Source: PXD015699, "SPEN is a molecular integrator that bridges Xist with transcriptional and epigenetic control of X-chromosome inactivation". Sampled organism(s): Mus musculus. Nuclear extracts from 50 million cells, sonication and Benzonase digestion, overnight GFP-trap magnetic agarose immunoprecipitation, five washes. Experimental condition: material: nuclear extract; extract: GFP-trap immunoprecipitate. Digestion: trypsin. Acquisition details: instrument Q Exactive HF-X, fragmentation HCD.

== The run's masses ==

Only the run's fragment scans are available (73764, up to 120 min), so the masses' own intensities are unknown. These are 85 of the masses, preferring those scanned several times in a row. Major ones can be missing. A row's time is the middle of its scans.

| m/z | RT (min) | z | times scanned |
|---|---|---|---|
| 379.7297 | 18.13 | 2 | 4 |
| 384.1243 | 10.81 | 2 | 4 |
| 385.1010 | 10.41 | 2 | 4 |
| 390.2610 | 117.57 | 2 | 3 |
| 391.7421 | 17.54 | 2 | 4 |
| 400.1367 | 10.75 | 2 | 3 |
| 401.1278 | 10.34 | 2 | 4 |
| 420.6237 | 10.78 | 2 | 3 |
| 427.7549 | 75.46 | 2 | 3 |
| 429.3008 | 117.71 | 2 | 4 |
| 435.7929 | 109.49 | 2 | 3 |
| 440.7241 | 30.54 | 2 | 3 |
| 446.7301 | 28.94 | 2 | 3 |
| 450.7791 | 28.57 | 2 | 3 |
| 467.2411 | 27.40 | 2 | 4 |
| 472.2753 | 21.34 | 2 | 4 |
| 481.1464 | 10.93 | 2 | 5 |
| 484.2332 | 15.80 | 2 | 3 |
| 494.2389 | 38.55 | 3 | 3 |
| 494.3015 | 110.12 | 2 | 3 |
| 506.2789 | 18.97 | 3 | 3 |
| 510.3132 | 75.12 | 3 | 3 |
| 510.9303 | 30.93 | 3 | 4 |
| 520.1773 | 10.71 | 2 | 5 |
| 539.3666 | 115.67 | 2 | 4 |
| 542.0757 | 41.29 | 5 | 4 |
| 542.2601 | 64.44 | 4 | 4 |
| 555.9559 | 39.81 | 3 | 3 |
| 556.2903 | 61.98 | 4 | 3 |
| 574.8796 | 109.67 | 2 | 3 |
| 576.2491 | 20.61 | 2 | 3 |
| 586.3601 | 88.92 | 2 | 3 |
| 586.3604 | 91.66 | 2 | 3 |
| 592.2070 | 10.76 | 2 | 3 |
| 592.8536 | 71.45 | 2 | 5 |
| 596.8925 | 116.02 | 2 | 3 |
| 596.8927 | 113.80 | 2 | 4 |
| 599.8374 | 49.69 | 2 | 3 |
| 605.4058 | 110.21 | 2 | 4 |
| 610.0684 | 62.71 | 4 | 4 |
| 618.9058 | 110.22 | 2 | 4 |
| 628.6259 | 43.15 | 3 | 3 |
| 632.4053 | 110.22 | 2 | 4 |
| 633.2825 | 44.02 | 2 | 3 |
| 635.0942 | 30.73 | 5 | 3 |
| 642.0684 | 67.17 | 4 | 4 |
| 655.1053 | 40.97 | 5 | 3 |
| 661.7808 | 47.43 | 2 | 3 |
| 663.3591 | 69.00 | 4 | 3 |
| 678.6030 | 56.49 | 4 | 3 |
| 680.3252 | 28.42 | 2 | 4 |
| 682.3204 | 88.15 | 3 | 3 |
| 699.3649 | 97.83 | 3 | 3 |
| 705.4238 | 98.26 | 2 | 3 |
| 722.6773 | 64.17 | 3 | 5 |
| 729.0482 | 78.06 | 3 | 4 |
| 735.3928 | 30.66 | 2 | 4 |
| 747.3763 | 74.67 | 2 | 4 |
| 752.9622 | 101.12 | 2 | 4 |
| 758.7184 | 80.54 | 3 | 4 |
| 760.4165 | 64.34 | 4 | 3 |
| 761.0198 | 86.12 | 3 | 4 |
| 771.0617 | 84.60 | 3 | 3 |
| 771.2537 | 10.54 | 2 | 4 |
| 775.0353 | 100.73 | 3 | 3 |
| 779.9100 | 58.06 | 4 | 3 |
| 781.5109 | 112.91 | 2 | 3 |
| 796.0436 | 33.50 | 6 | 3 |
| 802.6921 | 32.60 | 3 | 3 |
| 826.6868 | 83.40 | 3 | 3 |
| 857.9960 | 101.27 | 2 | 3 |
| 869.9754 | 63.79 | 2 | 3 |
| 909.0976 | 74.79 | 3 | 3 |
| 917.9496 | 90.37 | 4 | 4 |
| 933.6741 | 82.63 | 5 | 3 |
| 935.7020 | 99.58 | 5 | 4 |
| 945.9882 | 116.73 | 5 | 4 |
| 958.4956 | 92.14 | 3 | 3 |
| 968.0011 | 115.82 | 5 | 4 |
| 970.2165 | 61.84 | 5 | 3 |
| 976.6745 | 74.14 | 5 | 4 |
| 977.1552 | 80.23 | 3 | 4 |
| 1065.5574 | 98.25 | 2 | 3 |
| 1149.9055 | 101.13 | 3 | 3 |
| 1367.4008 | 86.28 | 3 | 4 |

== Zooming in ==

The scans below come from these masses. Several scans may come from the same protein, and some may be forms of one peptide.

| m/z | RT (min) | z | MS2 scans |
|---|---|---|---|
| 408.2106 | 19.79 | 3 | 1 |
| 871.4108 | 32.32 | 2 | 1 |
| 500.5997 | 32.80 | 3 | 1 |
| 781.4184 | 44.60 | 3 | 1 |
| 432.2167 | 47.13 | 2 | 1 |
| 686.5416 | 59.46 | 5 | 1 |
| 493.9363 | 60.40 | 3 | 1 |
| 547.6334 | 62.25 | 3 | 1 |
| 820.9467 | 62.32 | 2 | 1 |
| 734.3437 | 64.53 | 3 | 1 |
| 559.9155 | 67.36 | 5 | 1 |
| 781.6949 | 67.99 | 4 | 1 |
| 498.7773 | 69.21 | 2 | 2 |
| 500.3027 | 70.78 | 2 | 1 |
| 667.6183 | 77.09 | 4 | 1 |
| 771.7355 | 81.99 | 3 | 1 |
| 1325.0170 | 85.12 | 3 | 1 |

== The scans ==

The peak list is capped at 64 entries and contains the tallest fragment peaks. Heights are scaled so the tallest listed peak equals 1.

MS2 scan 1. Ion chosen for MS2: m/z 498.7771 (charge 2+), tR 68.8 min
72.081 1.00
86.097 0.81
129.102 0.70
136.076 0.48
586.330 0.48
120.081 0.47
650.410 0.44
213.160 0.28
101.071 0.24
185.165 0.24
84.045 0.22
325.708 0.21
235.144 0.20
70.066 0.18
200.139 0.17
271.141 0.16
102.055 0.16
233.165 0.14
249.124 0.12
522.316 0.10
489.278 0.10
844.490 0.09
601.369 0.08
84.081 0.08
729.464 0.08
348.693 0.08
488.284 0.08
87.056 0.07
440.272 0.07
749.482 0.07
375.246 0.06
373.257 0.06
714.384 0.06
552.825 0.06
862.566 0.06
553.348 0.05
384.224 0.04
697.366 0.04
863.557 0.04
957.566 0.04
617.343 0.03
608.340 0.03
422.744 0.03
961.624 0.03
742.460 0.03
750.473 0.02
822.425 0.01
Peptide call: TFFLEALR
Probability: 40%
Close rivals: n/a
From: Haloacid dehalogenase-like hydrolase domain-containing protein 2 (Hdhd2, Q3UGR5), if the peptide is right
Assignments:
84.045	E-H2O immonium
86.097	L/I immonium
102.055	E immonium
120.081	F immonium
249.124	b_2
488.284	y_4
601.369	y_5
822.425	b_7
Probably mixed in: GVNLFEQELVLVPIHRK, charge 4, m/z 498.54; its peaks: b_3 271.141, b_4 384.224, y_3 440.272, y_5 650.410, y_6 749.482, y_7 862.566, y_8 961.624

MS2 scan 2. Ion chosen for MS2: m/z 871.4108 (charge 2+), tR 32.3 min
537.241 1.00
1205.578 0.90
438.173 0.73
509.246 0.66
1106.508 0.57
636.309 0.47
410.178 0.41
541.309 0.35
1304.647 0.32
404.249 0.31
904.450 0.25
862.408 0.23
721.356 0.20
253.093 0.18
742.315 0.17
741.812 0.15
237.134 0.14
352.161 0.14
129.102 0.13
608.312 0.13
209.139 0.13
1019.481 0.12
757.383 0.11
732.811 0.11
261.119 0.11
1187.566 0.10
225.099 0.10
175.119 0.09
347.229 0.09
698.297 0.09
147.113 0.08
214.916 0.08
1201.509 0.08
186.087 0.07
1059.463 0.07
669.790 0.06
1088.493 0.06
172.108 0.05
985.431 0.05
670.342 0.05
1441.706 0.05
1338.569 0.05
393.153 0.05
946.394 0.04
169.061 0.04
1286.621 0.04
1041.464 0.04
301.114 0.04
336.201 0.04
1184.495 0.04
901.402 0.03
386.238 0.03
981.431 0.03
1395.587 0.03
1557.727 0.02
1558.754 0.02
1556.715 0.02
Peptide call: GQDHVVSDFSEHGSLK
Probability: 99%
Close rivals: n/a
From: Delta-1-pyrroline-5-carboxylate synthase (Aldh18a1, Q9Z110)
Assignments:
129.102	y_1-H2O
147.113	y_1
169.061	b_2-NH3
186.087	b_2
209.139	int(HV-CO)
225.099	int(DH-CO)
237.134	int(HV)
253.093	int(DH)
301.114	b_3
336.201	int(HVV)
347.229	y_3
352.161	int(DHV)
386.238	y_4-H2O
404.249	y_4
410.178	a_4
438.173	b_4
509.246	a_5
537.241	b_5
541.309	y_5
608.312	a_6
636.309	b_6
669.790	b_12++
698.297	b_13++
721.356	y_13++
732.811	b_14-H2O++
741.812	b_14++
742.315	b_14++ M+1
757.383	y_7
862.408	precursor-H2O++
904.450	y_8
985.431	b_9
1019.481	y_9
1088.493	y_10-H2O
1106.508	y_10
1187.566	y_11-H2O
1201.509	b_11
1205.578	y_11
1304.647	y_12
1338.569	b_12
1395.587	b_13
1441.706	y_13

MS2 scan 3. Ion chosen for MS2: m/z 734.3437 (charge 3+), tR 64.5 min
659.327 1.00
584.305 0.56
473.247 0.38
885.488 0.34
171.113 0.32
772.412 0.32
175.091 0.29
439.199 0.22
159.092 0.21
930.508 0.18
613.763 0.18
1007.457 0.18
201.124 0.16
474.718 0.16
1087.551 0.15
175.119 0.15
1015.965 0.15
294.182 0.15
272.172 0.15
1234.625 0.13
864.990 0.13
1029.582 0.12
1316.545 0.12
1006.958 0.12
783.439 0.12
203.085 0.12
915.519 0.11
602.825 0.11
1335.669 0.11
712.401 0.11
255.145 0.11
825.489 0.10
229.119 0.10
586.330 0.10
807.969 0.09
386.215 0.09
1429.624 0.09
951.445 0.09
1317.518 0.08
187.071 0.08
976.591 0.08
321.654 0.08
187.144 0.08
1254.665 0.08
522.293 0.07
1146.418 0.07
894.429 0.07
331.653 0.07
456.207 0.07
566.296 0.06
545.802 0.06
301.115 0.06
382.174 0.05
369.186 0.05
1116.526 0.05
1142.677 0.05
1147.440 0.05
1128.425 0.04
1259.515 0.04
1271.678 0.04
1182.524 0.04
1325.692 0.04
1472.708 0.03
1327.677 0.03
Peptide call: AVENGEEHTFSDLIWSNPR
Probability: 99%
Close rivals: n/a
From: Ankyrin repeat and LEM domain-containing protein 2 (Ankle2, Q6P1H6)
Assignments:
159.092	W immonium
171.113	b_2
175.119	y_1
187.071	int(GE)
201.124	int(VE-CO)
229.119	int(VE)
255.145	y_2-NH3
272.172	y_2
301.115	int(ENG)
321.654	y_5-NH3++
369.186	y_3-NH3
386.215	y_3
473.247	y_4
659.327	y_5
772.412	y_6
885.488	y_7
894.429	y_15++
951.445	y_16++
1006.958	y_17-H2O++
1007.457	y_17-NH3++
1015.965	y_17++
1087.551	y_9
1234.625	y_10
1316.545	b_12
1335.669	y_11
1429.624	b_13

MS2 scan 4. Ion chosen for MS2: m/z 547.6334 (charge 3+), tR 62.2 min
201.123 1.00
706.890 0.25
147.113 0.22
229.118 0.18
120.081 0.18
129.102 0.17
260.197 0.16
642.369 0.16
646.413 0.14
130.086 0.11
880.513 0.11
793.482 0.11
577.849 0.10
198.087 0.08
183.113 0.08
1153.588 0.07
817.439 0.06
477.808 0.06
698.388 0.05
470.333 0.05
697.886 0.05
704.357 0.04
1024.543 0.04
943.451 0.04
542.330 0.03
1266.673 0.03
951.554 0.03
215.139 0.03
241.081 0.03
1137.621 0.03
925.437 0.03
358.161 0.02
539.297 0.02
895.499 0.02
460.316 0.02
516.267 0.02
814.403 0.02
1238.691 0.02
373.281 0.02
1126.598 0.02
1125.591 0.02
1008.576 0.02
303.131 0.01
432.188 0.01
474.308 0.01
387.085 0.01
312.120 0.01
Peptide call: DLEEAEGRLASPLLK
Probability: 99%
Close rivals: n/a
From: Delta-1-pyrroline-5-carboxylate synthase (Aldh18a1, Q9Z110)
Assignments:
129.102	y_1-H2O
130.086	y_1-NH3
147.113	y_1
201.123	a_2
229.118	b_2
260.197	y_2
358.161	b_3
373.281	y_3
470.333	y_4
477.808	y_9++
542.330	y_10++
577.849	y_11++
642.369	y_12++
697.886	y_13-H2O++
698.388	y_13-H2O++ M+1
706.890	y_13++

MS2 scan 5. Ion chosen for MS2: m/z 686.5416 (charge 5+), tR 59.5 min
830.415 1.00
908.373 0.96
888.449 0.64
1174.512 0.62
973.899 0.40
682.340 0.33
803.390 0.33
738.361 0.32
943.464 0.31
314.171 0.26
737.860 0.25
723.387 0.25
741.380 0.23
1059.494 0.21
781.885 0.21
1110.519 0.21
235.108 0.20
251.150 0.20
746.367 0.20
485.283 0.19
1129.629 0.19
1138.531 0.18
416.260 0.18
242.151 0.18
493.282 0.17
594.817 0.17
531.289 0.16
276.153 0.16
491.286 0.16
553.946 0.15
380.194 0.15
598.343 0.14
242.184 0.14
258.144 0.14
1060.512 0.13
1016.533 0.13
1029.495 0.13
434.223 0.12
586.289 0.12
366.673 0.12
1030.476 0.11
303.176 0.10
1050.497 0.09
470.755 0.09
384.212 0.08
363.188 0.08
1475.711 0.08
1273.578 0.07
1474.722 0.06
Peptide call: HLEIFTPPGGGHSAAAPEPAQPRPDAGGDFYLR
Probability: 90%
Close rivals: n/a
From: Forkhead box protein K2 (Foxk2, Q3UCQ1)
Assignments:
251.150	b_2
380.194	b_3
493.282	b_4
553.946	y_15+++
598.343	y_4
682.340	y_12++
723.387	b_6-H2O
737.860	y_13-NH3++
738.361	y_13-NH3++ M+1
741.380	b_6
746.367	y_13++
781.885	y_14++
830.415	y_15++
943.464	y_17++
1110.519	y_10
1474.722	y_13-NH3

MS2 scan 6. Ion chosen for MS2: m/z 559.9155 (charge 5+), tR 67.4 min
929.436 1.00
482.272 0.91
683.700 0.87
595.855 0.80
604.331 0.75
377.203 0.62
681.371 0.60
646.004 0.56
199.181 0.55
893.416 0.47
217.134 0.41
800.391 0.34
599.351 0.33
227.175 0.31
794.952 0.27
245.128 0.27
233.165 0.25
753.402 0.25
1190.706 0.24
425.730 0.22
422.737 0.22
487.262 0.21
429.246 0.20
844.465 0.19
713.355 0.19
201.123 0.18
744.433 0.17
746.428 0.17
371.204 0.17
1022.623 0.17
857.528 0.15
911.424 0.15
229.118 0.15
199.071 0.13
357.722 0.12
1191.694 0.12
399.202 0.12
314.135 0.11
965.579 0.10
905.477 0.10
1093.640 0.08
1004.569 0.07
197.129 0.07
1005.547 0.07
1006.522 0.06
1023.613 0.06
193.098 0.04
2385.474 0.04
Peptide call: RRPEVDPLPFPGPFPAGPLAVAGGPRK
Probability: 90%
Close rivals: n/a
From: Steroid hormone receptor ERR1 (Esrra, O08580)
Assignments:
377.203	b_6++
399.202	int(PFPG)
425.730	b_7++
482.272	b_8++
595.855	y_13++
604.331	b_10++
681.371	b_12++
746.428	y_16++
753.402	b_6
794.952	y_17++
965.579	y_10
1022.623	y_11
1093.640	y_12
1190.706	y_13

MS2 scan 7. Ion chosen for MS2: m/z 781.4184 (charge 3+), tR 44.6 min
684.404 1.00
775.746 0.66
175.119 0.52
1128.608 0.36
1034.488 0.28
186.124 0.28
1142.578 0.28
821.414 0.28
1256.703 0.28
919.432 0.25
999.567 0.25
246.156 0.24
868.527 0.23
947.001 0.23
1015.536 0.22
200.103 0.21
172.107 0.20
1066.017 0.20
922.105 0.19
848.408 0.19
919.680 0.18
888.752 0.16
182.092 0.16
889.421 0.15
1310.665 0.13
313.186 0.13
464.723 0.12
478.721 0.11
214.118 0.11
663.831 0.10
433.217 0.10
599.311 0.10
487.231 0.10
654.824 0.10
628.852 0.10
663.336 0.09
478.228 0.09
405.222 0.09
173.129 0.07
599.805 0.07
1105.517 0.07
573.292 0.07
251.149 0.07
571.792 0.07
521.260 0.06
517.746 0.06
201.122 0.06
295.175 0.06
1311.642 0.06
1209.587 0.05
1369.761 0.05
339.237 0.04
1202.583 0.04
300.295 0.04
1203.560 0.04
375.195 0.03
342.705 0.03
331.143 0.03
Peptide call: QALHSGQNHLKEMAIPVLEAR
Probability: 99%
Close rivals: n/a
From: Delta-1-pyrroline-5-carboxylate synthase (Aldh18a1, Q9Z110)
Assignments:
172.107	a_2
175.119	y_1
182.092	b_2-H2O
200.103	b_2
246.156	y_2
251.149	int(LH)
295.175	b_3-H2O
313.186	b_3
342.705	y_6++
375.195	y_3
433.217	b_4-NH3
478.228	b_9-H2O++
478.721	b_9-NH3++
487.231	b_9++
599.311	b_11-NH3++
628.852	y_11++
663.336	b_12-H2O++
663.831	b_12-NH3++
684.404	y_6
775.746	precursor-NH3+++
821.414	b_15-NH3++
868.527	y_8
947.001	y_17++
999.567	y_9
1015.536	y_18++
1128.608	y_10
1256.703	y_11

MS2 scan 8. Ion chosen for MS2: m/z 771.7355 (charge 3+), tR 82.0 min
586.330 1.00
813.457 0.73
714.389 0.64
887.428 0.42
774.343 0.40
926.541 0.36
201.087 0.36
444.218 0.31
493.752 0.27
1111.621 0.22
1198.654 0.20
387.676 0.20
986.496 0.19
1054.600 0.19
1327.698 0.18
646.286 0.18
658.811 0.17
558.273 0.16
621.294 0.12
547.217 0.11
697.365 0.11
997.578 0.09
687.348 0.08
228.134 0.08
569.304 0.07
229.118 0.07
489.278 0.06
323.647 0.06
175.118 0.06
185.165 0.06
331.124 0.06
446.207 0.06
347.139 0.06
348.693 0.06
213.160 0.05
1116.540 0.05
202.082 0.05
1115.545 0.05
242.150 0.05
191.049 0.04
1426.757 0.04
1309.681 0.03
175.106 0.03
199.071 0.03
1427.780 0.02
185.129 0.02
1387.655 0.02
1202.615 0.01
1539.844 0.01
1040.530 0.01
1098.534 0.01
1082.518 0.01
Peptide call: M[+15.9949]QQVEAALQPETLRRWGQR
Probability: 60%
Close rivals: n/a
From: Serpin A11 (Serpina11, Q8CIE0), if the peptide is right
Assignments:
175.118	y_1
774.343	b_7
887.428	b_8
1054.600	y_8-H2O
1426.757	y_11
1539.844	y_12

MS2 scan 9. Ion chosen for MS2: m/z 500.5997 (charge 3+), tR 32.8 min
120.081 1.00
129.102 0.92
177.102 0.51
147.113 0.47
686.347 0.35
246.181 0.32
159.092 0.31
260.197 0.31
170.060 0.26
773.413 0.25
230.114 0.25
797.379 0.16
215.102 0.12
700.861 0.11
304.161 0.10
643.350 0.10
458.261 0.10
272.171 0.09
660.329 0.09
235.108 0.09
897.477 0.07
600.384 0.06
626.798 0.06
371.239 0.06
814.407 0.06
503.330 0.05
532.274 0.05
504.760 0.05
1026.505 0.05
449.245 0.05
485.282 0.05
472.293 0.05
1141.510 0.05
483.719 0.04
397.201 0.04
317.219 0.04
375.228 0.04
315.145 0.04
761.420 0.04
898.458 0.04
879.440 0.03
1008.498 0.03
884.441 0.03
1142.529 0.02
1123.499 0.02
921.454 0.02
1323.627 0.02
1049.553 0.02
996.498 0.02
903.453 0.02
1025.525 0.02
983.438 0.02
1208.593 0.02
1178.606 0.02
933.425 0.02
Peptide call: VDFLQHQEKDIK
Probability: 99%
Close rivals: n/a
From: RNA-binding protein 26 (Rbm26, Q6NZN0)
Assignments:
120.081	F immonium
129.102	y_1-H2O
147.113	y_1
215.102	b_2
260.197	y_2
375.228	y_3
449.245	y_7++
504.760	y_8-NH3++
643.350	y_10++
700.861	y_11++
897.477	y_7
1008.498	y_8-NH3
1025.525	y_8

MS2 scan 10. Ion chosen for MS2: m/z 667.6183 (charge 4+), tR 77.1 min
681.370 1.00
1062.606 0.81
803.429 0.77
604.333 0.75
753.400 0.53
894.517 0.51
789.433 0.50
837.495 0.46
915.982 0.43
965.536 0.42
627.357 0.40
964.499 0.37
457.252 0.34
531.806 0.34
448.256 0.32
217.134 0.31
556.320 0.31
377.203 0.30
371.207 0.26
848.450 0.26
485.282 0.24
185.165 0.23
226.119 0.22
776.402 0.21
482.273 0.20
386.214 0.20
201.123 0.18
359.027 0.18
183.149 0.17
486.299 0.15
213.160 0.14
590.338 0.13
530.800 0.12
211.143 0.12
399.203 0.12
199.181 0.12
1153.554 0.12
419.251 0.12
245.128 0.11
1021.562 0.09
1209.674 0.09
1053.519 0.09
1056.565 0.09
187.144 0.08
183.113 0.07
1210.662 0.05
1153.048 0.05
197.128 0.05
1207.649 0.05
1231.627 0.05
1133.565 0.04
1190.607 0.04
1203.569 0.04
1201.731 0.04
Compared with scan 6, this peptide measures about 128.10 Da lighter. Shared peaks include scan 6's b_6, b_6++, b_8++, b_10++ and b_12++. Moved by the same mass, divided by the ion's charge: scan 6's y_10 to 837.495 (y_9 here), y_11 to 894.517 (y_10 here), y_13 to 1062.606 (y_12 here), y_13++ to 531.806 (y_12++ here).
Peptide call: RRPEVDPLPFPGPFPAGPLAVAGGPR
Probability: 99%
Close rivals: n/a
From: Steroid hormone receptor ERR1 (Esrra, O08580)
Assignments:
183.149	int(PL-CO)
211.143	int(PL)
217.134	int(PF-CO)
226.119	int(PAG)
245.128	int(PF)
377.203	b_6++
386.214	y_4
399.203	int(PFPG)
419.251	y_9++
457.252	y_5
482.273	b_8++
530.800	b_9++
531.806	y_12++
556.320	y_6
604.333	b_10++
627.357	y_7
681.370	b_12++
753.400	b_6
803.429	b_14++
837.495	y_9
894.517	y_10
915.982	b_17++
1056.565	b_20++
1062.606	y_12
1207.649	b_10
1209.674	y_13

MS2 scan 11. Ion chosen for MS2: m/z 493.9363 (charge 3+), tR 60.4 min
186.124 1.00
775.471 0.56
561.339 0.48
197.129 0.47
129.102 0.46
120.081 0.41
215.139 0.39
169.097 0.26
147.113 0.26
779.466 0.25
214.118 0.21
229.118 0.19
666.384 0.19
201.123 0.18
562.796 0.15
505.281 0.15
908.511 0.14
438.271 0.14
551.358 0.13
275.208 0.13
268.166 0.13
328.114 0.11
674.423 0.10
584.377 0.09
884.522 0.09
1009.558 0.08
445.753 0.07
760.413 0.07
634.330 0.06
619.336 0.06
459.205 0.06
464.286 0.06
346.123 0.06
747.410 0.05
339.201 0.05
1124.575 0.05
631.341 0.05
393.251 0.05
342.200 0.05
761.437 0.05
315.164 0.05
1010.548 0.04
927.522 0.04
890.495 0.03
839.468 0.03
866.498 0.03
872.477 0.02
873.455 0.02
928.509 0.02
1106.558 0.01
Peptide call: ELLDTELDLYKK
Probability: 99%
Close rivals: n/a
From: RNA-binding protein 26 (Rbm26, Q6NZN0)
Assignments:
129.102	y_1-H2O
147.113	y_1
215.139	a_2
275.208	y_2
328.114	int(DTE-H2O)
342.200	int(LLD)
346.123	int(DTE)
438.271	y_3
445.753	y_7-H2O++
505.281	y_8++
551.358	y_4
562.796	y_9++
619.336	y_10++
666.384	y_5
779.466	y_6
890.495	y_7-H2O
908.511	y_7
1009.558	y_8
1124.575	y_9
Probably mixed in: NVTLPAVFK, charge 2, m/z 494.79; its peaks: b_2 214.118, b_3 315.164, y_3 393.251, y_4 464.286, y_5 561.339, y_6 674.423, y_7 775.471

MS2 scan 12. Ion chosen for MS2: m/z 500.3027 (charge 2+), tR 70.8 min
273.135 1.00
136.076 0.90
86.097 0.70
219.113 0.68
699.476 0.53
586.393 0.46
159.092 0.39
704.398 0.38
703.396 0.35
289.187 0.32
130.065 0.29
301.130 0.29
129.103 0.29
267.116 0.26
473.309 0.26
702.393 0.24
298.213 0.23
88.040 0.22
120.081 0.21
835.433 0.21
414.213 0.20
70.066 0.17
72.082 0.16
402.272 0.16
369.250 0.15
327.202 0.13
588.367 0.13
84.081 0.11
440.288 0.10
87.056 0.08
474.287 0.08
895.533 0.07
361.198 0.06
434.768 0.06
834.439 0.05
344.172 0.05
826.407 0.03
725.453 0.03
Peptide call: NWLLAIAAK
Probability: 99%
Close rivals: n/a
From: Denticleless protein homolog (Dtl, Q3TLR7)
Assignments:
84.081	K-NH3 immonium
86.097	L/I immonium
87.056	a_1
129.103	y_1-H2O
159.092	W immonium
273.135	a_2
289.187	y_3
298.213	int(LLA)
301.130	b_2
327.202	int(AIAA)
369.250	int(LAIA)
402.272	y_4
414.213	b_3
434.768	y_8-NH3++
473.309	y_5
586.393	y_6
699.476	y_7

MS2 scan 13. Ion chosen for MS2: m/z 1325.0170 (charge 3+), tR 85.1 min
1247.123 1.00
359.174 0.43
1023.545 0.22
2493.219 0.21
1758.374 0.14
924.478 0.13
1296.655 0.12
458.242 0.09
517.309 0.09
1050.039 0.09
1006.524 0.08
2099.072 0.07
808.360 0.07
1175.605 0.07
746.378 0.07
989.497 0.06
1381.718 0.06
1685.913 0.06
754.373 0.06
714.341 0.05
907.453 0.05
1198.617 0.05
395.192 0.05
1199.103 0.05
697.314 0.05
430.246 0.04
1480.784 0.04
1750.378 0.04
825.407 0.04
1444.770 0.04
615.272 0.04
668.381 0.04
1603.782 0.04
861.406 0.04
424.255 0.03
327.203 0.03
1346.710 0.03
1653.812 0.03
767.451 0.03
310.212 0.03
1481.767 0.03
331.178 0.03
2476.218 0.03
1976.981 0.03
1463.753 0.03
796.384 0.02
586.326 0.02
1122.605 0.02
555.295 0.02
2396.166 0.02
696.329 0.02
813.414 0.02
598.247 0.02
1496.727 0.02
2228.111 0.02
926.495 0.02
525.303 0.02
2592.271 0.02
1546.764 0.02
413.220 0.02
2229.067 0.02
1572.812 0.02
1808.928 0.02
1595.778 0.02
Peptide call: MNIVPIVNTNDAVVPPAEPNSDLQGVISVKDNDSLAAR
Probability: 99%
Close rivals: n/a
From: a variant or close relative of Delta-1-pyrroline-5-carboxylate synthase (Aldh18a1, Q9Z110)
Assignments:
310.212	int(IVP)
327.203	int(NIV)
331.178	a_3
359.174	b_3
395.192	int(PPAE)
424.255	int(NIVP)
430.246	a_4
458.242	b_4
517.309	y_5
525.303	int(PIVNT)
555.295	b_5
668.381	b_6
746.378	y_7
767.451	b_7
861.406	y_8
989.497	y_9
1050.039	y_20++
1175.605	y_11
1198.617	y_23++
1247.123	y_24++
1296.655	y_25++
1381.718	b_13
1444.770	y_14
1463.753	b_14-NH3
1480.784	b_14
1546.764	y_30++
1572.812	y_15
1603.782	y_31++
1685.913	y_16
1758.374	y_34++
2099.072	y_20
2228.111	y_21
2396.166	y_23
2476.218	y_24-NH3
2493.219	y_24

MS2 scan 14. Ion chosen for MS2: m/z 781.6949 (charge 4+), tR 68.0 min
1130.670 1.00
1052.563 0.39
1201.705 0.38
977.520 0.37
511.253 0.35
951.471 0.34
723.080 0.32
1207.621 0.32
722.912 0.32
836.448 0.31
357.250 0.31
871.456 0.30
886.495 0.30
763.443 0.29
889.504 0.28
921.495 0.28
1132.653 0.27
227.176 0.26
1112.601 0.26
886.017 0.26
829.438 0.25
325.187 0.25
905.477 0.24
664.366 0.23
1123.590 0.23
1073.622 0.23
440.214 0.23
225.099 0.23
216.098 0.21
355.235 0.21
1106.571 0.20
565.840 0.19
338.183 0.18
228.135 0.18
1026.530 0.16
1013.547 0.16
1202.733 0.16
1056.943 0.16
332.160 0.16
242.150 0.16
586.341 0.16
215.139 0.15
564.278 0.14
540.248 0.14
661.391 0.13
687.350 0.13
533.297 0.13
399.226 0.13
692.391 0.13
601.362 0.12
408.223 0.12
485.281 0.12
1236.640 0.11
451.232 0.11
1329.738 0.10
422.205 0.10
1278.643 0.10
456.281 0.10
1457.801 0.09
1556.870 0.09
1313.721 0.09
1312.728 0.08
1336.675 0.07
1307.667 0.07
Peptide call: IIQTSQGTPVQTVTIVQQAPLGQHQLPIK
Probability: 90%
Close rivals: n/a
From: Forkhead box protein K2 (Foxk2, Q3UCQ1)
Assignments:
227.176	b_2
325.187	int(PVQ)
355.235	b_3
357.250	y_3
456.281	b_4
565.840	y_10++
601.362	y_11++
829.438	b_8
886.017	y_16++
1130.670	y_10
1201.705	y_11
1236.640	b_12-H2O
1312.728	y_12-NH3
1313.721	y_12-NH3 M+1
1329.738	y_12
1457.801	y_13
1556.870	y_14

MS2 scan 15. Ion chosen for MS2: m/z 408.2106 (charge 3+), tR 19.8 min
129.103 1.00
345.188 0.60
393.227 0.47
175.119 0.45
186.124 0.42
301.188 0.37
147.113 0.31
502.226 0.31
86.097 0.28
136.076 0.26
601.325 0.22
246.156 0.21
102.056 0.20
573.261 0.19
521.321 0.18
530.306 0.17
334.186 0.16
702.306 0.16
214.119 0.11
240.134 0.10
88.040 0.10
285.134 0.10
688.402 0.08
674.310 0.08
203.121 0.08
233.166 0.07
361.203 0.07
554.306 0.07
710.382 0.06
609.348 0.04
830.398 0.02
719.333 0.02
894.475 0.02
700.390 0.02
Peptide call: TREDAEKFAR
Probability: 99%
Close rivals: n/a
From: Ankyrin repeat and LEM domain-containing protein 2 (Ankle2, Q6P1H6)
Assignments:
88.040	D immonium
102.056	E immonium
175.119	y_1
246.156	y_2
361.203	y_6++
393.227	y_3
502.226	b_4
521.321	y_4
573.261	b_5
674.310	a_6
702.306	b_6
830.398	b_7

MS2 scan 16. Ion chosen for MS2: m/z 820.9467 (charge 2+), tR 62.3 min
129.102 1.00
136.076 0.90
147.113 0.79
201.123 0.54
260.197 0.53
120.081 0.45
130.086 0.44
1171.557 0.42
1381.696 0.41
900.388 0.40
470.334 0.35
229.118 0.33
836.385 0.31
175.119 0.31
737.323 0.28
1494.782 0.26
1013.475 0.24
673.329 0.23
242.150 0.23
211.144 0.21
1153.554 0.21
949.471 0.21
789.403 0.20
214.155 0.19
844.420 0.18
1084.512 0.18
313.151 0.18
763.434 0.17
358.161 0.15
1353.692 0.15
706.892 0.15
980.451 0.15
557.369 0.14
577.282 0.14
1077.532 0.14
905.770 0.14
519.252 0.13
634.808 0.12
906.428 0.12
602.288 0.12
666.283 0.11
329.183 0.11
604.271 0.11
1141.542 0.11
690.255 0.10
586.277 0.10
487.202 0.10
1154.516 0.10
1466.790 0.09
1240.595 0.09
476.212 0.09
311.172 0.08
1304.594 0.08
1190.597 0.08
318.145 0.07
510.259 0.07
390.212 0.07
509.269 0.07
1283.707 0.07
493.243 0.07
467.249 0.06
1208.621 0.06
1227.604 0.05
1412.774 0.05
The same neutral mass as scan 4, in a different charge state and at about the same time. Recurring here: that scan's b_2, b_3, y_1, y_2, y_4 and y_13++.
Peptide call: DLEEAEGRLASPLLK
Probability: 99%
Close rivals: n/a
From: Delta-1-pyrroline-5-carboxylate synthase (Aldh18a1, Q9Z110)
Assignments:
129.102	y_1-H2O
130.086	y_1-NH3
147.113	y_1
201.123	a_2
211.144	int(PL)
229.118	b_2
260.197	y_2
358.161	b_3
470.334	y_4
487.202	b_4
557.369	y_5
577.282	b_11-H2O++
586.277	b_11++
634.808	b_12++
706.892	y_13++
763.434	y_14++
1084.512	b_10
1153.554	b_11-H2O
1171.557	b_11
1353.692	a_13
1381.696	b_13
1412.774	y_13
1466.790	a_14
1494.782	b_14

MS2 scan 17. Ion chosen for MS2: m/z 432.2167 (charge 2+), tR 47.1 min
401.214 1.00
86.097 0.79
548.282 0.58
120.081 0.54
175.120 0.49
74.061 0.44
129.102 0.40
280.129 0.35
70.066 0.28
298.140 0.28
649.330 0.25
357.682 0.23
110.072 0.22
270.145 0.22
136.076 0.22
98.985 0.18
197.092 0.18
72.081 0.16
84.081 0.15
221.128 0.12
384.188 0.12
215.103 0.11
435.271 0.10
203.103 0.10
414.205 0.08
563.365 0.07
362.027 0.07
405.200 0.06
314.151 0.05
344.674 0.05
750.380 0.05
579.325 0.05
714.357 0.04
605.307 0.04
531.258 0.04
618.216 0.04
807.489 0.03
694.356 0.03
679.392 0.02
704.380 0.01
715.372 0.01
Peptide call: [+42.0106]-ATTFPER
Probability: 99%
Close rivals: n/a
From: Splicing factor proline/glutamine rich (polypyrimidine tract binding protein associated) (Sfpq, A0A991ENV6)
Assignments:
70.066	P immonium
74.061	T immonium
120.081	F immonium
175.120	y_1
197.092	b_2-H2O
203.103	int(TT)
215.103	b_2
298.140	b_3-H2O
384.188	y_3-NH3
401.214	y_3
531.258	y_4-NH3
548.282	y_4
649.330	y_5
750.380	y_6

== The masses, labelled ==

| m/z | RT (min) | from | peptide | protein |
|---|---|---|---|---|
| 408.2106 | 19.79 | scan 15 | TREDAEKFAR | Ankle2 |
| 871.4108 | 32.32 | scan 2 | GQDHVVSDFSEHGSLK | Aldh18a1 |
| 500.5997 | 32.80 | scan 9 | VDFLQHQEKDIK | Rbm26 |
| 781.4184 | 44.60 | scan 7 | QALHSGQNHLKEMAIPVLEAR | Aldh18a1 |
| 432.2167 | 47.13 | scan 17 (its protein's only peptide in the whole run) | [+42.0106]-ATTFPER | Sfpq (rests on one peptide) |
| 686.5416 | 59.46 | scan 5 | HLEIFTPPGGGHSAAAPEPAQPRPDAGGDFYLR | Foxk2 |
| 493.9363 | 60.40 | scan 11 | ELLDTELDLYKK | Rbm26 |
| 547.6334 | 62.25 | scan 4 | DLEEAEGRLASPLLK | Aldh18a1 |
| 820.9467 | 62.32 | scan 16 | DLEEAEGRLASPLLK | Aldh18a1 |
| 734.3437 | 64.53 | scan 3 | AVENGEEHTFSDLIWSNPR | Ankle2 |
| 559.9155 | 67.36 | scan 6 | RRPEVDPLPFPGPFPAGPLAVAGGPRK | Esrra |
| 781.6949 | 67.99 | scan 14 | IIQTSQGTPVQTVTIVQQAPLGQHQLPIK | Foxk2 |
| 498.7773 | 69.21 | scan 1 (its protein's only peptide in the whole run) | TFFLEALR (only a guess) | Hdhd2, if the peptide is right (rests on one peptide) |
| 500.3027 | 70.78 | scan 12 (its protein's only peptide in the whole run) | NWLLAIAAK | Dtl (rests on one peptide) |
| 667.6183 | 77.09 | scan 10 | RRPEVDPLPFPGPFPAGPLAVAGGPR | Esrra |
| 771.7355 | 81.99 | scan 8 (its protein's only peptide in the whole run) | M[+15.9949]QQVEAALQPETLRRWGQR (uncertain) | Serpina11, if the peptide is right (rests on one peptide) |
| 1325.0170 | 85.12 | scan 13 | MNIVPIVNTNDAVVPPAEPNSDLQGVISVKDNDSLAAR | a variant or close relative of Aldh18a1 |

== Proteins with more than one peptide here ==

- Scans 2, 4, 7, 13 and 16: 4 peptides of Delta-1-pyrroline-5-carboxylate synthase (Aldh18a1, Q9Z110) or of its close relatives.
- Scans 3 and 15: 2 peptides of Ankyrin repeat and LEM domain-containing protein 2 (Ankle2, Q6P1H6). These scans cover residues 249-258 and 324-342 of its 964 residues.
- Scans 5 and 14: 2 peptides of Forkhead box protein K2 (Foxk2, Q3UCQ1). These scans cover residues 73-105 and 536-564 of its 651 residues.
- Scans 6 and 10: 2 peptides of Steroid hormone receptor ERR1 (Esrra, O08580). These scans cover residues 163-189 of its 422 residues.
- Scans 9 and 11: 2 peptides of RNA-binding protein 26 (Rbm26, Q6NZN0). These scans cover residues 95-106 and 818-829 of its 1012 residues.